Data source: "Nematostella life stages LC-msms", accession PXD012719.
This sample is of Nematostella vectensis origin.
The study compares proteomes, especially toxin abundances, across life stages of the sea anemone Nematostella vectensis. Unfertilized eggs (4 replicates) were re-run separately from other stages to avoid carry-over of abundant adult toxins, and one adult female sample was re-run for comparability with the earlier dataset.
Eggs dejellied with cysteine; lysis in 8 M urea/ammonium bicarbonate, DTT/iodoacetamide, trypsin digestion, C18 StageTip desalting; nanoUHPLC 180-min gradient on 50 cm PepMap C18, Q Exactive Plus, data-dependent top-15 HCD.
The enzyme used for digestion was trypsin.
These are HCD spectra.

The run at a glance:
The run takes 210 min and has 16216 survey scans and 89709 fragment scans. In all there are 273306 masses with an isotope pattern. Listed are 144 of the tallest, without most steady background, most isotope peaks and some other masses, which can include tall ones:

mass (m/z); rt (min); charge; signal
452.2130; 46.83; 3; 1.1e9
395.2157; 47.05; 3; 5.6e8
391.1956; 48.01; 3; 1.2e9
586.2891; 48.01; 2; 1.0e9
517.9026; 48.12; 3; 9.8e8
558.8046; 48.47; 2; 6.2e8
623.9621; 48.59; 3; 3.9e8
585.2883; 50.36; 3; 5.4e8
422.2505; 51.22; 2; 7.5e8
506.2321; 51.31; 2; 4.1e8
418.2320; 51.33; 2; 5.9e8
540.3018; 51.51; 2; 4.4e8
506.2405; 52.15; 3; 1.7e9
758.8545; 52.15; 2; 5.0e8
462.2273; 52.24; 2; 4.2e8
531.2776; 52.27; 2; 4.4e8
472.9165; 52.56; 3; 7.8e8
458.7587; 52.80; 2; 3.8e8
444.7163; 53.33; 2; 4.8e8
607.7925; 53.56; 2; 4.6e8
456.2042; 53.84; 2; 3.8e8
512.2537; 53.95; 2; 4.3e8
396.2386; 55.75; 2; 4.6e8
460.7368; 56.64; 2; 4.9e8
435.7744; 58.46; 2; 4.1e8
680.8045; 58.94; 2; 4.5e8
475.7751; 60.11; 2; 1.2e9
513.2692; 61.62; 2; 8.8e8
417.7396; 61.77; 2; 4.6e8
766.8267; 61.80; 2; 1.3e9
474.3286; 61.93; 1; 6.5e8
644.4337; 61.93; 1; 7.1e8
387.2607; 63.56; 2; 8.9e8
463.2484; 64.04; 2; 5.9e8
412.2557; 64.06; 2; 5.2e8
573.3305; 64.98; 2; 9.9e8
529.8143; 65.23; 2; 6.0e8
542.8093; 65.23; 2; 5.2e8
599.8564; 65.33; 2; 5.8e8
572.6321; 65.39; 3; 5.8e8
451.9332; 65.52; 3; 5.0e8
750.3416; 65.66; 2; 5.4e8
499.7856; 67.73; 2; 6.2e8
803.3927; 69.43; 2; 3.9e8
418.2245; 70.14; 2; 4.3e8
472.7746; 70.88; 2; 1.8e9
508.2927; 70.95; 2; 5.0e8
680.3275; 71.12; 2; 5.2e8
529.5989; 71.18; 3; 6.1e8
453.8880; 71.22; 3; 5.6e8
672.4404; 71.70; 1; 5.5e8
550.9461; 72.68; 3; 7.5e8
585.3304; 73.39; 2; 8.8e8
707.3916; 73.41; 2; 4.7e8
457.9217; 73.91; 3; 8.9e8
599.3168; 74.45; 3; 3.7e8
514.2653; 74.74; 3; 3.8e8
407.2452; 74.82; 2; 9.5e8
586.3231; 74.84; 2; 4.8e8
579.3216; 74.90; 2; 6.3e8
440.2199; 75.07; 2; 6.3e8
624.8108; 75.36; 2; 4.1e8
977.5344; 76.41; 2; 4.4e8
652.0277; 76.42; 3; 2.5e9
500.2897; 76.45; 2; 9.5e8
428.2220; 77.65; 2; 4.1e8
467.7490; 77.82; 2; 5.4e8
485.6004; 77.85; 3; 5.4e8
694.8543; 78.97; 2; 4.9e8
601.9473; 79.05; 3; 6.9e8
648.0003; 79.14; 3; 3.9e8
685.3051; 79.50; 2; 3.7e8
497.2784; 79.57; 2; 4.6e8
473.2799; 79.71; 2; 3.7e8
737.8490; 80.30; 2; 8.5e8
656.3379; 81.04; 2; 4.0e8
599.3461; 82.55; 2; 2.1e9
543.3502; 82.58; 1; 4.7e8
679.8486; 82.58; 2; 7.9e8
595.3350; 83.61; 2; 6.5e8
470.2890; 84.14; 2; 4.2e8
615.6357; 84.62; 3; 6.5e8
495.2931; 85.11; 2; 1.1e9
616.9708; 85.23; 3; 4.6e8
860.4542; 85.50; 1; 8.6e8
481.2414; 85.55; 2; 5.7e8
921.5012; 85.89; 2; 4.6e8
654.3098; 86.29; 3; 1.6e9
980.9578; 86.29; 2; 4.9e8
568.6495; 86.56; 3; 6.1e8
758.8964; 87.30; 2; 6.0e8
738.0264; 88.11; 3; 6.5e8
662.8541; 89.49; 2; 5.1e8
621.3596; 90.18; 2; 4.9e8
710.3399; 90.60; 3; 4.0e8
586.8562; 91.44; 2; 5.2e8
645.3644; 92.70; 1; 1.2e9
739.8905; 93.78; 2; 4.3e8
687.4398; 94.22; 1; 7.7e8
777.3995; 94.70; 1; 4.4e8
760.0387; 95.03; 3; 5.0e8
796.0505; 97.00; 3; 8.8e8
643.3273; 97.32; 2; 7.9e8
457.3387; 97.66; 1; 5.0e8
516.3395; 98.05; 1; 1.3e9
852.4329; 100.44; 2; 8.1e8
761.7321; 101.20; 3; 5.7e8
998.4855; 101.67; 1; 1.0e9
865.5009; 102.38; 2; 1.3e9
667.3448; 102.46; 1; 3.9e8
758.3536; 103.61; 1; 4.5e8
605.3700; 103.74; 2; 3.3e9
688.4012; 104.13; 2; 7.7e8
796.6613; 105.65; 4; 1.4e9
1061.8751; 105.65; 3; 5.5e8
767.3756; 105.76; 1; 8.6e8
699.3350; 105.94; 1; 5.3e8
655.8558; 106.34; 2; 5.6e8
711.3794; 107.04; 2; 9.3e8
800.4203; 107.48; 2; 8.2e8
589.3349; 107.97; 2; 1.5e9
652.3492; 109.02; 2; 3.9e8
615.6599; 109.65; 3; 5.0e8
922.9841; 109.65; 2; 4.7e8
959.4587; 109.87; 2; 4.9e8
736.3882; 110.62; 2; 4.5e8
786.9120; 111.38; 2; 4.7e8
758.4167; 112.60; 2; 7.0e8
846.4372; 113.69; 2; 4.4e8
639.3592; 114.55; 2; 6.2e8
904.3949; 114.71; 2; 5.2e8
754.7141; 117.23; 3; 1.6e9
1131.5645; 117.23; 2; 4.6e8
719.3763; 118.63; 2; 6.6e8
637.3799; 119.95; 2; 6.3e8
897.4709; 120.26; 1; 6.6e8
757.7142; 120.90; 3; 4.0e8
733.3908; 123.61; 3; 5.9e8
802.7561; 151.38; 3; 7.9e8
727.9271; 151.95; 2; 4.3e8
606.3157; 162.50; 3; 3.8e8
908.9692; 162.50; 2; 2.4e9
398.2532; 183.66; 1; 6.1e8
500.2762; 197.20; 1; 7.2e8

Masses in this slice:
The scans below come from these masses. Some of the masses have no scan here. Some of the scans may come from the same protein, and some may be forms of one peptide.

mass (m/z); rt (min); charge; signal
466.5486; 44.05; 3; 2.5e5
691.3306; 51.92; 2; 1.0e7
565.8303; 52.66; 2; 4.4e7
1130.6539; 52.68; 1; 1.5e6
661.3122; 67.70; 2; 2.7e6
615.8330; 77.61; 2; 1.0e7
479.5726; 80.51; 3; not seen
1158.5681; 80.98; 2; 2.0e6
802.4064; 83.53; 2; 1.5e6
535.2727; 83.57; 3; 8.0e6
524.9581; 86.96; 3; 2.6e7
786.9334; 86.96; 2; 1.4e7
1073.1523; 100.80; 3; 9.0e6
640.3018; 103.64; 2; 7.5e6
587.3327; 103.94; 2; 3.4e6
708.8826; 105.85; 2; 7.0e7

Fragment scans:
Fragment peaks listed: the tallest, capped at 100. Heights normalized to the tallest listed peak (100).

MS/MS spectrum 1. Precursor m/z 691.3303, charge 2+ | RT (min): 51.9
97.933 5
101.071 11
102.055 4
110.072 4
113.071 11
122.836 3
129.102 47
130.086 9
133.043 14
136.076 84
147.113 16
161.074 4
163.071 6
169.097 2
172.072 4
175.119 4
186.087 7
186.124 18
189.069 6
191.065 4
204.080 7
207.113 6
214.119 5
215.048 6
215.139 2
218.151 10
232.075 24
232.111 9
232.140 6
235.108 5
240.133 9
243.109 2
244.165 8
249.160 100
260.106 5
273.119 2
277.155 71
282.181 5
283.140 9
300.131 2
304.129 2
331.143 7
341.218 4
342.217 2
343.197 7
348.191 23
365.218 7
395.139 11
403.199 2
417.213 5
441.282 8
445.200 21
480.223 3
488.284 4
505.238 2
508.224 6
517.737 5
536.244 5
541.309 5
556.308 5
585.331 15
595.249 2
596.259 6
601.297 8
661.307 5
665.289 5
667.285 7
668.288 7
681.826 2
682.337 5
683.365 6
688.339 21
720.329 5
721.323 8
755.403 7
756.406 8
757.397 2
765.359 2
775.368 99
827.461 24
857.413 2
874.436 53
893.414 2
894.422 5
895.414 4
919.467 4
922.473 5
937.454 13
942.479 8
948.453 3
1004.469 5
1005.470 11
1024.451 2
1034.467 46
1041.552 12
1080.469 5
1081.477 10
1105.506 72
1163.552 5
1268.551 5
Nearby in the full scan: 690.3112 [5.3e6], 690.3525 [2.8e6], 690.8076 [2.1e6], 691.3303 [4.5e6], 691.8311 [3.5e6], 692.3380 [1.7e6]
Fragment annotation: 163.071 = y2, 445.200 = y5, 688.339 = y7, 775.368 = y8, 874.436 = y9, 1034.467 = y10, 517.737 = y10^2, 1105.506 = y11, 277.155 = b2, 348.191 = b3, 508.224 = b4, 937.454 = b8, 273.119 = y3-H2O, 857.413 = y9-NH3, 249.160 = a2, 186.087 = internal-GQ, 204.080 = internal-AC(+57.02)-CO, 207.113 = internal-YA-CO, 232.075 = internal-AC(+57.02), 232.111 = internal-C(+57.02)V-CO, 235.108 = internal-YA, 260.106 = internal-C(+57.02)V, 283.140 = internal-PGQ, 331.143 = internal-AC(+57.02)V, 395.139 = internal-YAC(+57.02), 101.071 = Imm-Q, 133.043 = Imm-C(cam), 136.076 = Imm-Y
Peptide: LYAC(+57.02)VSSRPGQSG [0.99]
From: 40S ribosomal protein S8 (NEMVEDRAFT_v1g195152, A7T0C1)

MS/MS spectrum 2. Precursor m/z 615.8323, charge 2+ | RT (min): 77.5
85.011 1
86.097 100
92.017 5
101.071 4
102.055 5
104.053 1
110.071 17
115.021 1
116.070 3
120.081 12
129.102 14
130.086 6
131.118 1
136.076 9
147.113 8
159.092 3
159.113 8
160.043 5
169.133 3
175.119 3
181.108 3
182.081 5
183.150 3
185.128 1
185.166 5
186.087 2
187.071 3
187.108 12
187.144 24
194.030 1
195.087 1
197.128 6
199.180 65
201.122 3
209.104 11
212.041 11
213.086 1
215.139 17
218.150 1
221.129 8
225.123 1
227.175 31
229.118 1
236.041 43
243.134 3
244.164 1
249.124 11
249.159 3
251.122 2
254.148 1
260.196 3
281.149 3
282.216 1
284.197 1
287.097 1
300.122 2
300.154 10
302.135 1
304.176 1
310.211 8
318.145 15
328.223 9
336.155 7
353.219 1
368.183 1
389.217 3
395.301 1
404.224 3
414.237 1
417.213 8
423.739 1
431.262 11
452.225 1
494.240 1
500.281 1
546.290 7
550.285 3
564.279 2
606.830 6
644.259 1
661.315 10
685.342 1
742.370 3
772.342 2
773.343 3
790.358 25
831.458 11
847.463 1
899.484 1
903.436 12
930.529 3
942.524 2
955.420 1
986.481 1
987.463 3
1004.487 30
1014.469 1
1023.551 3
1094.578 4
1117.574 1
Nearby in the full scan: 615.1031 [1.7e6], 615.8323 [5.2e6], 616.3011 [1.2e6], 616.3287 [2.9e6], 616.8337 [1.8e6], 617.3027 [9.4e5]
Fragment annotation: 147.113 = y1, 260.196 = y2, 431.262 = y4, 546.290 = y5, 661.315 = y6, 790.358 = y7, 903.436 = y8, 452.225 = y8^2, 1004.487 = y9, 1117.574 = y10, 227.175 = b2, 328.223 = b3, 129.102 = y1-H2O, 130.086 = y1-NH3, 414.237 = y4-NH3, 772.342 = y7-H2O, 986.481 = y9-H2O, 987.463 = y9-NH3, 494.240 = y9-NH3^2, 550.285 = y10-H2O^2, 310.211 = b3-H2O, 199.180 = a2, 606.830 = precursor-H2O^2, 187.144 = internal-LT-CO, 197.128 = internal-LT-H2O, 215.139 = internal-LT, 225.123 = internal-LE-H2O, 243.134 = internal-LE, 287.097 = internal-DGN, 86.097 = Imm-L/I, 102.055 = Imm-E
Peptide: LLTLEDDGNLK [0.99]
From: Pleckstrin homology domain-containing family F member 2 (NEMVEDRAFT_v1g229912, A7SCW3)

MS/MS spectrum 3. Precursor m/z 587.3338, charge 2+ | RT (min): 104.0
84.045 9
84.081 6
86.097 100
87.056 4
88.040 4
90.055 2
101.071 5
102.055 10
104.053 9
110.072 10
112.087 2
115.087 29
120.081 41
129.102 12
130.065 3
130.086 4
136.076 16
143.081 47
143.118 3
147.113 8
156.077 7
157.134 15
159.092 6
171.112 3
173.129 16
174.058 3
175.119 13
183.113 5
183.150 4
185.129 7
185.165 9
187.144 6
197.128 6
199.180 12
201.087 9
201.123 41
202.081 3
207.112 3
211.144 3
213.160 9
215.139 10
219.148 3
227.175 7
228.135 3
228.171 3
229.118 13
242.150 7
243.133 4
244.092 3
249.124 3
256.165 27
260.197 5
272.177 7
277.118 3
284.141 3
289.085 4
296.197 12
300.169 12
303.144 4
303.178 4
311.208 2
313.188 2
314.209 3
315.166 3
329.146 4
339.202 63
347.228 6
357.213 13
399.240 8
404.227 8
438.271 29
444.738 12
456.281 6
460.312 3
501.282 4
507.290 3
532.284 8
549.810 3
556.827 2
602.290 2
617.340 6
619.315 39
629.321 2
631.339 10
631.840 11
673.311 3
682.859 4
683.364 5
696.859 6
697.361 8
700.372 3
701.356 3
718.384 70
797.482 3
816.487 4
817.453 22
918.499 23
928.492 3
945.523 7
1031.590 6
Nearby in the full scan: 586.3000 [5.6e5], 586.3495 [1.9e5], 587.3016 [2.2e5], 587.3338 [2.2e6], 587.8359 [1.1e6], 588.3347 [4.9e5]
Fragment annotation: 175.119 = y1, 303.178 = y2, 404.227 = y3, 532.284 = y4, 619.315 = y5, 718.384 = y6, 817.453 = y7, 918.499 = y8, 1031.590 = y9, 143.081 = b1, 256.165 = b2, 357.213 = b3, 456.281 = b4, 602.290 = y5-NH3, 700.372 = y6-H2O, 701.356 = y6-NH3, 507.290 = y9-H2O^2, 339.202 = b3-H2O, 438.271 = b4-H2O, 115.087 = a1, 228.171 = a2, 173.129 = internal-TV-CO, 183.113 = internal-TV-H2O, 187.144 = internal-LT-CO, 197.128 = internal-LT-H2O, 201.123 = internal-TV, 215.139 = internal-LT, 296.197 = internal-LTV-H2O, 314.209 = internal-LTV, 315.166 = internal-VSQ, 84.045 = Imm-Q-NH3, 86.097 = Imm-L/I, 101.071 = Imm-Q, 112.087 = Imm-R-NH3
Peptide: (+43.01)-VLTVVSQTQR [0.90]
From: Large ribosomal subunit protein uL29 (NEMVEDRAFT_v1g246818, A7SQT2)

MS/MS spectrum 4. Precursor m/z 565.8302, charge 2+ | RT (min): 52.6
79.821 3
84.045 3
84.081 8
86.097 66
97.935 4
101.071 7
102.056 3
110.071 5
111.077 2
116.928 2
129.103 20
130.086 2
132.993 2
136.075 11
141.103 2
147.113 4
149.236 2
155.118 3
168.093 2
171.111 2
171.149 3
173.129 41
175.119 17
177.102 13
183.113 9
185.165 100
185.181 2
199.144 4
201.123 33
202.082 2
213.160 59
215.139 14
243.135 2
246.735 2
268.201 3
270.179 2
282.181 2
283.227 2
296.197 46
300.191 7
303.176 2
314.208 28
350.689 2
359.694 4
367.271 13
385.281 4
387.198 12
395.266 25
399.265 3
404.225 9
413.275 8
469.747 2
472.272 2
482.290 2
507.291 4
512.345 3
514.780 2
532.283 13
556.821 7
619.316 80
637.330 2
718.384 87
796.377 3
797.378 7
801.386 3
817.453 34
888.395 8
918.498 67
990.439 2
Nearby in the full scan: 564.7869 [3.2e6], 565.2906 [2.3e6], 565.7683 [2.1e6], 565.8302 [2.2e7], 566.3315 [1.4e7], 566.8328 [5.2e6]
Against scan 3, the neutral mass is about 43.01 Da lighter. Recurring here: scan 3's y1, y2, y3, y4, y5, y6, y7 and y8. Moved by the same mass: scan 3's b2 to 213.160, b3 to 314.208, b4 to 413.275.
Fragment annotation: 175.119 = y1, 303.176 = y2, 404.225 = y3, 532.283 = y4, 619.316 = y5, 718.384 = y6, 359.694 = y6^2, 817.453 = y7, 918.498 = y8, 213.160 = b2, 314.208 = b3, 413.275 = b4, 512.345 = b5, 387.198 = y3-NH3, 350.689 = y6-H2O^2, 507.291 = y9-H2O^2, 296.197 = b3-H2O, 395.266 = b4-H2O, 185.165 = a2, 385.281 = a4, 556.821 = precursor-H2O^2, 171.149 = internal-VV-CO, 173.129 = internal-TV-CO, 183.113 = internal-TV-H2O, 199.144 = internal-VV, 201.123 = internal-TV, 215.139 = internal-LT, 282.181 = internal-TVV-H2O, 300.191 = internal-TVV, 84.045 = Imm-Q-NH3, 86.097 = Imm-L/I, 101.071 = Imm-Q
Peptide: VLTVVSQTQR [0.99]
From: Large ribosomal subunit protein uL29 (NEMVEDRAFT_v1g246818, A7SQT2)

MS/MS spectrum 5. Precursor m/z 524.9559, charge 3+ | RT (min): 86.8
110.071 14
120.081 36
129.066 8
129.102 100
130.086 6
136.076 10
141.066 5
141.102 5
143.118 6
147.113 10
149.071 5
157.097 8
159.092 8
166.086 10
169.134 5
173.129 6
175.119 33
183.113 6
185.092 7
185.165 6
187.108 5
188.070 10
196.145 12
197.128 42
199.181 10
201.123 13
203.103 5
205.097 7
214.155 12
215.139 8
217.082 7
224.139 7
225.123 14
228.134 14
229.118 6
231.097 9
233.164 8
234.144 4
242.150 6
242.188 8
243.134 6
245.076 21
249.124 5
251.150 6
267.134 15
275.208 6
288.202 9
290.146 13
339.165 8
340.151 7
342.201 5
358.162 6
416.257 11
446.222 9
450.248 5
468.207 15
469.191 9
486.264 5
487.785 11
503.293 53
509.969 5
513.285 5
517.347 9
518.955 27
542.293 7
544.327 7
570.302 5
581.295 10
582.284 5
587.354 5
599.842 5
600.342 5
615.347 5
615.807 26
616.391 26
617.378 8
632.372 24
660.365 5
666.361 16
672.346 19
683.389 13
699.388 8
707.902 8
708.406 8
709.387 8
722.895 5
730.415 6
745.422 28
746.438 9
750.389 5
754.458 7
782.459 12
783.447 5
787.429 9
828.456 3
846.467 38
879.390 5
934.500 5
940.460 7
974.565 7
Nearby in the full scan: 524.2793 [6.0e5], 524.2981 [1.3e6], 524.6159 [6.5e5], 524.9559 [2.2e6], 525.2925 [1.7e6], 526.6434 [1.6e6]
Fragment annotation: 175.119 = y1, 288.202 = y2, 416.257 = y3, 503.293 = y4, 745.422 = y6, 846.467 = y7, 974.565 = y8, 487.785 = y8^2, 544.327 = y9^2, 666.361 = y11^2, 242.150 = b2, 486.264 = y4-NH3, 599.842 = y10-H2O^2, 224.139 = b2-H2O, 225.123 = b2-NH3, 339.165 = b3-H2O, 340.151 = b3-NH3, 468.207 = b4-H2O, 469.191 = b4-NH3, 581.295 = b5-H2O, 709.387 = b6-H2O, 940.460 = b8-NH3, 570.302 = b10-H2O^2, 214.155 = a2, 518.955 = precursor-H2O^3, 358.162 = internal-LDE, 600.342 = y10-H2O^2 isotope
Peptide: QLDELKTELSQLR [0.99]
From: Large ribosomal subunit protein uL29 (NEMVEDRAFT_v1g246818, A7SQT2)

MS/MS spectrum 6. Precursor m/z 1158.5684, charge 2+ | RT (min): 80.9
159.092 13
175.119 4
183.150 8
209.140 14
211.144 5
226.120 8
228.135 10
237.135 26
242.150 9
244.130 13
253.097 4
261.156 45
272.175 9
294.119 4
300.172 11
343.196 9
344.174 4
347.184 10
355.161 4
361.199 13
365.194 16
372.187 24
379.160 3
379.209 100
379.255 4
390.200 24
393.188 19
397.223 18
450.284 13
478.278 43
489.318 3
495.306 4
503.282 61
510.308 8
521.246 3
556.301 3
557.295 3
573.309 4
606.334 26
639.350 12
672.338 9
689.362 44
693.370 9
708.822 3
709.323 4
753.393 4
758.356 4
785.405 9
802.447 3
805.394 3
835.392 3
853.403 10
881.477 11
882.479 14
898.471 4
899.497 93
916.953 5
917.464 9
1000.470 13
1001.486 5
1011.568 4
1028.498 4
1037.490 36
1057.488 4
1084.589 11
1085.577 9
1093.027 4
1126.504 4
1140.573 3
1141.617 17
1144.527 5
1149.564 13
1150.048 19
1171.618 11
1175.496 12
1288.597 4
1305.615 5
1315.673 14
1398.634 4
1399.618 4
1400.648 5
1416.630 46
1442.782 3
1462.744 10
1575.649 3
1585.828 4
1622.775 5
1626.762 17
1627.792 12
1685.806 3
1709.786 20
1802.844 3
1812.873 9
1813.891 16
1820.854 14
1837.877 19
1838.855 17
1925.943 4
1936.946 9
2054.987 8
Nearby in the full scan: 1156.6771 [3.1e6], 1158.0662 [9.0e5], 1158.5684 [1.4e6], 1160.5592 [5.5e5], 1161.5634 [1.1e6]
Fragment annotation: 261.156 = y2, 390.200 = y3, 503.282 = y4, 689.362 = y5, 802.447 = y6, 899.497 = y7, 1084.589 = y9, 1171.618 = y10, 1315.673 = y12, 1462.744 = y13, 1622.775 = y14, 1709.786 = y15, 1837.877 = y16, 1936.946 = y17, 1037.490 = y18^2, 242.150 = b2, 379.209 = b3, 478.278 = b4, 606.334 = b5, 693.370 = b6, 853.403 = b7, 1000.470 = b8, 1057.488 = b9, 1144.527 = b10, 1288.597 = b12, 1416.630 = b13, 708.822 = b13^2, 1626.762 = b15, 1812.873 = b16, 1925.943 = b17, 2054.987 = b18, 244.130 = y2-NH3, 372.187 = y3-H2O, 672.338 = y5-NH3, 881.477 = y7-H2O, 882.479 = y7-NH3, 1820.854 = y16-NH3, 1028.498 = y18-H2O^2, 1093.027 = y19-NH3^2, 361.199 = b3-H2O, 835.392 = b7-H2O, 1126.504 = b10-H2O, 1398.634 = b13-H2O, 1399.618 = b13-NH3, 450.284 = a4, 1149.564 = precursor-NH3^2, 183.150 = internal-PL-CO, 209.140 = internal-HV-CO, 211.144 = internal-PL, 226.120 = internal-QP, 228.135 = internal-VQ, 237.135 = internal-HV, 272.175 = internal-LW-CO, 300.172 = internal-LW, 365.194 = internal-QHV, 379.160 = internal-FGSS, 397.223 = internal-PLW, 510.308 = internal-PLWL, 639.350 = internal-PLWLE, 753.393 = internal-PLWLEN, 159.092 = Imm-W, 709.323 = b13^2 isotope, 1813.891 = b16 isotope
Peptide: IQHVQSC(+57.02)FGSSGQPLWLENK selected as M+1 [0.99]
From: Pleckstrin homology domain-containing family F member 2 (NEMVEDRAFT_v1g229912, A7SCW3)

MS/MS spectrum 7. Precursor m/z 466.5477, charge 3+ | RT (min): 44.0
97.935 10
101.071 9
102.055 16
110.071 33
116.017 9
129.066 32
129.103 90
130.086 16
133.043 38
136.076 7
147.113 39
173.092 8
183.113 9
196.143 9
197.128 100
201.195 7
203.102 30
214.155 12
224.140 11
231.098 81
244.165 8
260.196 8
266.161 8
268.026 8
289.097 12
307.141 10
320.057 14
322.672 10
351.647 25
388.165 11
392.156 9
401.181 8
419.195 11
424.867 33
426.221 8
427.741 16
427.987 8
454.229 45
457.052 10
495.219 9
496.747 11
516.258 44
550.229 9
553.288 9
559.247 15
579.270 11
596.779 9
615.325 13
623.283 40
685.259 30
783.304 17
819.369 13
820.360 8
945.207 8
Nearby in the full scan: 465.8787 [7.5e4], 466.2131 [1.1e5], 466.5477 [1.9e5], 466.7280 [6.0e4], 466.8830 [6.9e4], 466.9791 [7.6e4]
Fragment annotation: 147.113 = y1, 495.219 = y4, 623.283 = y6, 783.304 = y7, 392.156 = y7^2, 516.258 = b5, 615.325 = b6, 129.103 = y1-H2O, 130.086 = y1-NH3, 133.043 = Imm-C(cam)
Peptide: KC(+57.02)GAVVC(+57.02)GAC(+57.02)STK [0.85]
From: Pleckstrin homology domain-containing family F member 2 (NEMVEDRAFT_v1g229912, A7SCW3)

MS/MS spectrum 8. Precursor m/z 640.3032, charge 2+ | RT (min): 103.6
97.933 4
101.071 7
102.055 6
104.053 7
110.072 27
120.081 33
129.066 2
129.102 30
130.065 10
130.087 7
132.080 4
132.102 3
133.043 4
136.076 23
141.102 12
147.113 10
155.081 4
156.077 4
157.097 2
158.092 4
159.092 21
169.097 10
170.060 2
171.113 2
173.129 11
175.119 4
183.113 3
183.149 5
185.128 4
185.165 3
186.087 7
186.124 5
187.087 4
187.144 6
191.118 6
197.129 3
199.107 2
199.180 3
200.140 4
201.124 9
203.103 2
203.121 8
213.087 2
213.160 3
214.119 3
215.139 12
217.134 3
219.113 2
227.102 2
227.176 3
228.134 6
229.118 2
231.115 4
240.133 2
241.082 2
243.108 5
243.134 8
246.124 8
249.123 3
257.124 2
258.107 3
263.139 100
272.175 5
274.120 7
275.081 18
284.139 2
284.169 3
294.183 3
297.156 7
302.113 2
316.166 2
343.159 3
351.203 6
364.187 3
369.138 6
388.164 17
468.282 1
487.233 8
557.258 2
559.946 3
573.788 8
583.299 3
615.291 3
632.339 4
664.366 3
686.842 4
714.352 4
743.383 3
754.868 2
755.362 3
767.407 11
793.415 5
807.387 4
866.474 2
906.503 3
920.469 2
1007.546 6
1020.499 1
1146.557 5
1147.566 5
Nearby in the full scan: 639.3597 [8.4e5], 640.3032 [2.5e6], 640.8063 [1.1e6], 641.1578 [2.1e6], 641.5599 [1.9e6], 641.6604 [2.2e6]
Fragment annotation: 263.139 = y2, 364.187 = y3, 275.081 = b2, 388.164 = b3, 487.233 = b4, 615.291 = b5, 343.159 = internal-QVD, 101.071 = Imm-Q, 120.081 = Imm-F, 133.043 = Imm-C(cam)
Peptide: NC(+57.02)IVQVDSTPF [0.99]
From: 40S ribosomal protein S8 (NEMVEDRAFT_v1g195152, A7T0C1)

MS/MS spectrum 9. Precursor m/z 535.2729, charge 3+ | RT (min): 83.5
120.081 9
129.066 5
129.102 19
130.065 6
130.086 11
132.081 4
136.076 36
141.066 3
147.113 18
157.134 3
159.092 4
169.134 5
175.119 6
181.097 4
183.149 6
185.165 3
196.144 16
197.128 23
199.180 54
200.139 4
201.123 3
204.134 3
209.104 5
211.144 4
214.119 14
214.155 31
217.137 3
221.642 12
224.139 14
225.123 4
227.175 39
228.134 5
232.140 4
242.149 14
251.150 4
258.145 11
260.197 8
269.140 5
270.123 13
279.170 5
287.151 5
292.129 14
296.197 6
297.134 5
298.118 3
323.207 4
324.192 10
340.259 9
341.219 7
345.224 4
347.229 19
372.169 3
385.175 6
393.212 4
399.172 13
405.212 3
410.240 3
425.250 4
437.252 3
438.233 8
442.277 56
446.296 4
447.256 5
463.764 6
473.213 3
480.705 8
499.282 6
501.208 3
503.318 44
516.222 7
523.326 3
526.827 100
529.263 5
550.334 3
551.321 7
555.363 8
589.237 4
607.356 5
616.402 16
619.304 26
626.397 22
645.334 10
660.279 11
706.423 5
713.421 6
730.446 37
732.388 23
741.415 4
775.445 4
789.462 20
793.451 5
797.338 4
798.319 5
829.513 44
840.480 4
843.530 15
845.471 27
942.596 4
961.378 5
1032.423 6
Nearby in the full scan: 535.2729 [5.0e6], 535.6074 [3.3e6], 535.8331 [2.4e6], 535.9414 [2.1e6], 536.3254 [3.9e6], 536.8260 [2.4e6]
Fragment annotation: 175.119 = y1, 232.140 = y2, 345.224 = y3, 442.277 = y4, 221.642 = y4^2, 555.363 = y5, 626.397 = y6, 789.462 = y7, 463.764 = y8^2, 499.282 = y9^2, 645.334 = y11^2, 425.250 = y4-NH3, 297.134 = b2-H2O, 298.118 = b2-NH3, 589.237 = b4-H2O, 660.279 = b5-H2O, 797.338 = b6-H2O, 798.319 = b6-NH3, 399.172 = b6-H2O^2, 961.378 = b7-NH3, 480.705 = b7-H2O^2, 1032.423 = b8-NH3, 516.222 = b8-H2O^2, 287.151 = a2, 529.263 = precursor-H2O^3, 372.169 = internal-AHY, 501.208 = internal-YEAH, 136.076 = Imm-Y, 159.092 = Imm-W
Peptide: QWYEAHYAIPIGR [0.99]
From: 40S ribosomal protein S8 (NEMVEDRAFT_v1g195152, A7T0C1)
Looks chimeric with: QLVNIGVSLK/2 at m/z 535.83, with 147.113 = y1, 242.149 = b2, 260.197 = y2, 341.219 = b3, 347.229 = y3, 446.296 = y4, 503.318 = y5, 616.402 = y6, 730.446 = y7, 829.513 = y8, 942.596 = y9

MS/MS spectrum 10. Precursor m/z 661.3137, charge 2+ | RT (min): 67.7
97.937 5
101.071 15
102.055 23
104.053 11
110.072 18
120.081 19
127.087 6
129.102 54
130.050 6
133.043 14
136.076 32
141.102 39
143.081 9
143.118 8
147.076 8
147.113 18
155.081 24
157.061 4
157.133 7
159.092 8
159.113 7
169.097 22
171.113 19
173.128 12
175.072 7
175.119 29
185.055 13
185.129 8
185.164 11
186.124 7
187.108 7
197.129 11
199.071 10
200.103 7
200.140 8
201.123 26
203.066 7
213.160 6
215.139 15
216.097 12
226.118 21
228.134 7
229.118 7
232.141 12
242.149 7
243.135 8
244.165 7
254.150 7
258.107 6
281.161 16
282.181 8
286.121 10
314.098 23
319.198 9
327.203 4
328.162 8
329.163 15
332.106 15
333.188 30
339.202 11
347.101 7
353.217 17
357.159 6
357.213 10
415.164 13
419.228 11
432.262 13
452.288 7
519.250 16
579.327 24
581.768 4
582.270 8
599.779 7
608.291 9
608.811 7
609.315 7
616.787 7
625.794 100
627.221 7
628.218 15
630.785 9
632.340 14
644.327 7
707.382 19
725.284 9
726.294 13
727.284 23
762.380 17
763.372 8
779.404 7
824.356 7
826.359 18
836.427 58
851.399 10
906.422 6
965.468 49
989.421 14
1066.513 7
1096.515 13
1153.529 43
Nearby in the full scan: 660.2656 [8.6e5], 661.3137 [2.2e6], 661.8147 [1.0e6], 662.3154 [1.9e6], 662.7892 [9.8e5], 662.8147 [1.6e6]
Fragment annotation: 175.119 = y1, 232.141 = y2, 333.188 = y3, 579.327 = y5, 707.382 = y6, 836.427 = y7, 965.468 = y8, 1096.515 = y9, 1153.529 = y10, 625.794 = y11^2, 169.097 = b2, 226.118 = b3, 357.159 = b4, 616.787 = y11-H2O^2, 141.102 = a2, 329.163 = a4, 286.121 = internal-PGM, 415.164 = internal-PGME, 101.071 = Imm-Q, 102.055 = Imm-E, 104.053 = Imm-M, 120.081 = Imm-F
Peptide: APGMEEQFVTGR [0.99]
From: 40S ribosomal protein S8 (NEMVEDRAFT_v1g195152, A7T0C1)

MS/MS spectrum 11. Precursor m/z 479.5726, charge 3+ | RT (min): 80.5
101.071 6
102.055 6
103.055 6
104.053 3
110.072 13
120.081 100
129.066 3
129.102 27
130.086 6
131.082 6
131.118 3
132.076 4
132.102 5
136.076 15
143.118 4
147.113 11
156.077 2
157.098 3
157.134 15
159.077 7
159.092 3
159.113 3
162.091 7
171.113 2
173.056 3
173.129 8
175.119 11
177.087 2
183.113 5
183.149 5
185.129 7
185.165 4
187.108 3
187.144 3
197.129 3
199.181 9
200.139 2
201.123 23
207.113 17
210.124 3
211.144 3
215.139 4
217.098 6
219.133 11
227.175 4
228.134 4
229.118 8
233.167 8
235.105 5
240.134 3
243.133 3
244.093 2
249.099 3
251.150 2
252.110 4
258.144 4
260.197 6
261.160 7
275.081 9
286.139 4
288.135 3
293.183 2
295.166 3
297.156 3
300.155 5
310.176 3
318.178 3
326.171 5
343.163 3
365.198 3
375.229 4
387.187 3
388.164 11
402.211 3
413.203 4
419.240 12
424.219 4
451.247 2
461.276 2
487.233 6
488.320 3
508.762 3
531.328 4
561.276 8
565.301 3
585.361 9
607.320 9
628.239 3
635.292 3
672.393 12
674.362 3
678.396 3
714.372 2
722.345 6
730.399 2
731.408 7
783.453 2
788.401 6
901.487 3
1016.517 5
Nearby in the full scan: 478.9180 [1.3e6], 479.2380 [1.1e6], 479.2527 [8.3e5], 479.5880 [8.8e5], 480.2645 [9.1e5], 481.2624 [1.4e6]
Fragment annotation: 175.119 = y1, 419.240 = y3, 210.124 = y3^2, 607.320 = y5, 722.345 = y6, 275.081 = b2, 388.164 = b3, 487.233 = b4, 402.211 = y3-NH3, 286.139 = internal-STP, 343.163 = internal-QVD, 101.071 = Imm-Q, 120.081 = Imm-F
Peptide: NC(+57.02)IVQVDSTPFR selected as M+1 [0.80]
From: 40S ribosomal protein S8 (NEMVEDRAFT_v1g195152, A7T0C1), if the peptide is right

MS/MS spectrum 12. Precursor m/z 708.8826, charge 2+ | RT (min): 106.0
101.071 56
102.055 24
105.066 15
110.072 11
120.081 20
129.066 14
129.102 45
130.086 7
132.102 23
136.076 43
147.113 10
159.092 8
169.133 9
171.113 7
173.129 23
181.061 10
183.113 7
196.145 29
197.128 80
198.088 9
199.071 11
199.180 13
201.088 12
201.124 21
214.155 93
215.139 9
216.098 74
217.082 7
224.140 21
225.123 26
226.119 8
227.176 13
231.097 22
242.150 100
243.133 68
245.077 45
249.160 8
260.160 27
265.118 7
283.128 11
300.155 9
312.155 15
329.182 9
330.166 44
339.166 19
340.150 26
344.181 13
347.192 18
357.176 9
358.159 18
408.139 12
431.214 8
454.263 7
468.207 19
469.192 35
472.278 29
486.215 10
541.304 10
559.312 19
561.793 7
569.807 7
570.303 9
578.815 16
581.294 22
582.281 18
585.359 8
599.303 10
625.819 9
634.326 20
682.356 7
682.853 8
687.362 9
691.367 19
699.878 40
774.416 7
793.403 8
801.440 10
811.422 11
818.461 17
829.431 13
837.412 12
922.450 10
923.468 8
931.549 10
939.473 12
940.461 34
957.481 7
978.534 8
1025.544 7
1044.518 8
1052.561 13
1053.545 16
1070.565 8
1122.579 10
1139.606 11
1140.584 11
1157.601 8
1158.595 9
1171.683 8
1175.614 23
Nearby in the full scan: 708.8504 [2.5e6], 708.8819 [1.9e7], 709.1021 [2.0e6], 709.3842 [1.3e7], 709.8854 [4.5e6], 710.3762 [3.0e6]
Against scan 5, this peptide measures about 156.10 Da lighter. The peaks in common include that scan's b2. Shifted by that mass: scan 5's y2 to 132.102 (y1 here), y3 to 260.160 (y2 here), y4 to 347.192 (y3 here), y8 to 818.461 (y7 here).
Fragment annotation: 132.102 = y1, 260.160 = y2, 347.192 = y3, 818.461 = y7, 931.549 = y8, 1175.614 = y10, 242.150 = b2, 357.176 = b3, 486.215 = b4, 599.303 = b5, 957.481 = b8, 1070.565 = b9, 1157.601 = b10, 243.133 = y2-NH3, 330.166 = y3-NH3, 801.440 = y7-NH3, 1158.595 = y10-NH3, 224.140 = b2-H2O, 225.123 = b2-NH3, 339.166 = b3-H2O, 340.150 = b3-NH3, 468.207 = b4-H2O, 469.192 = b4-NH3, 581.294 = b5-H2O, 582.281 = b5-NH3, 811.422 = b7-NH3, 939.473 = b8-H2O, 940.461 = b8-NH3, 1052.561 = b9-H2O, 1053.545 = b9-NH3, 1140.584 = b10-NH3, 570.303 = b10-H2O^2, 634.326 = b11-H2O^2, 101.071 = a1, 214.155 = a2, 329.182 = a3, 699.878 = precursor-H2O^2, 173.129 = internal-LS-CO, 183.113 = internal-LS-H2O, 198.088 = internal-SQ-H2O, 201.124 = internal-LS, 216.098 = internal-SQ, 217.082 = internal-DE-CO, 231.097 = internal-TE, 245.077 = internal-DE, 344.181 = internal-TEL, 358.159 = internal-LDE, 431.214 = internal-TELS, 472.278 = internal-ELKT, 102.055 = Imm-E
Peptide: QLDELKTELSQL [0.99]
From: Large ribosomal subunit protein uL29 (NEMVEDRAFT_v1g246818, A7SQT2)

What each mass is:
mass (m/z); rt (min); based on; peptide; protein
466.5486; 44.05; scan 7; KC(+57.02)GAVVC(+57.02)GAC(+57.02)STK; Pleckstrin homology domain-containing family F member 2 (A7SCW3)
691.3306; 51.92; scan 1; LYAC(+57.02)VSSRPGQSG; 40S ribosomal protein S8 (A7T0C1)
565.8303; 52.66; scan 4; VLTVVSQTQR; Large ribosomal subunit protein uL29 (A7SQT2)
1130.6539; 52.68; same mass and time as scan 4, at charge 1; VLTVVSQTQR; Large ribosomal subunit protein uL29 (A7SQT2)
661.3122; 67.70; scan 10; APGMEEQFVTGR; 40S ribosomal protein S8 (A7T0C1)
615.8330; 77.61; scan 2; LLTLEDDGNLK; Pleckstrin homology domain-containing family F member 2 (A7SCW3)
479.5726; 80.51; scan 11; NC(+57.02)IVQVDSTPFR selected as M+1 (uncertain); 40S ribosomal protein S8 (A7T0C1), if the peptide is right
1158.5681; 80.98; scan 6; IQHVQSC(+57.02)FGSSGQPLWLENK selected as M+1; Pleckstrin homology domain-containing family F member 2 (A7SCW3)
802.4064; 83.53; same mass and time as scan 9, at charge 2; QWYEAHYAIPIGR; 40S ribosomal protein S8 (A7T0C1)
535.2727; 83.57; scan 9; QWYEAHYAIPIGR; 40S ribosomal protein S8 (A7T0C1)
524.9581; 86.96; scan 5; QLDELKTELSQLR; Large ribosomal subunit protein uL29 (A7SQT2)
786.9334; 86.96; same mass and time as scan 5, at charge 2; QLDELKTELSQLR; Large ribosomal subunit protein uL29 (A7SQT2)
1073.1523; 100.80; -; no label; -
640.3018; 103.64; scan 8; NC(+57.02)IVQVDSTPF; 40S ribosomal protein S8 (A7T0C1)
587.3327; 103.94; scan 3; (+43.01)-VLTVVSQTQR; Large ribosomal subunit protein uL29 (A7SQT2)
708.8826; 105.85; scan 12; QLDELKTELSQL; Large ribosomal subunit protein uL29 (A7SQT2)

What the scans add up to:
- Scans 1, 8, 9 and 10: 4 peptides of 40S ribosomal protein S8 (NEMVEDRAFT_v1g195152, A7T0C1). These scans cover residues 99-109, 111-123 and 159-183 of its 208 residues. Scan 11 may belong here too.
- Scans 2, 6 and 7: 3 peptides of Pleckstrin homology domain-containing family F member 2 (NEMVEDRAFT_v1g229912, A7SCW3). These scans cover residues 15-34, 89-99 and 179-191 of its 235 residues.
- Scans 3, 4, 5 and 12: 3 peptides of Large ribosomal subunit protein uL29 (NEMVEDRAFT_v1g246818, A7SQT2). These scans cover residues 20-32 and 57-66 of its 123 residues.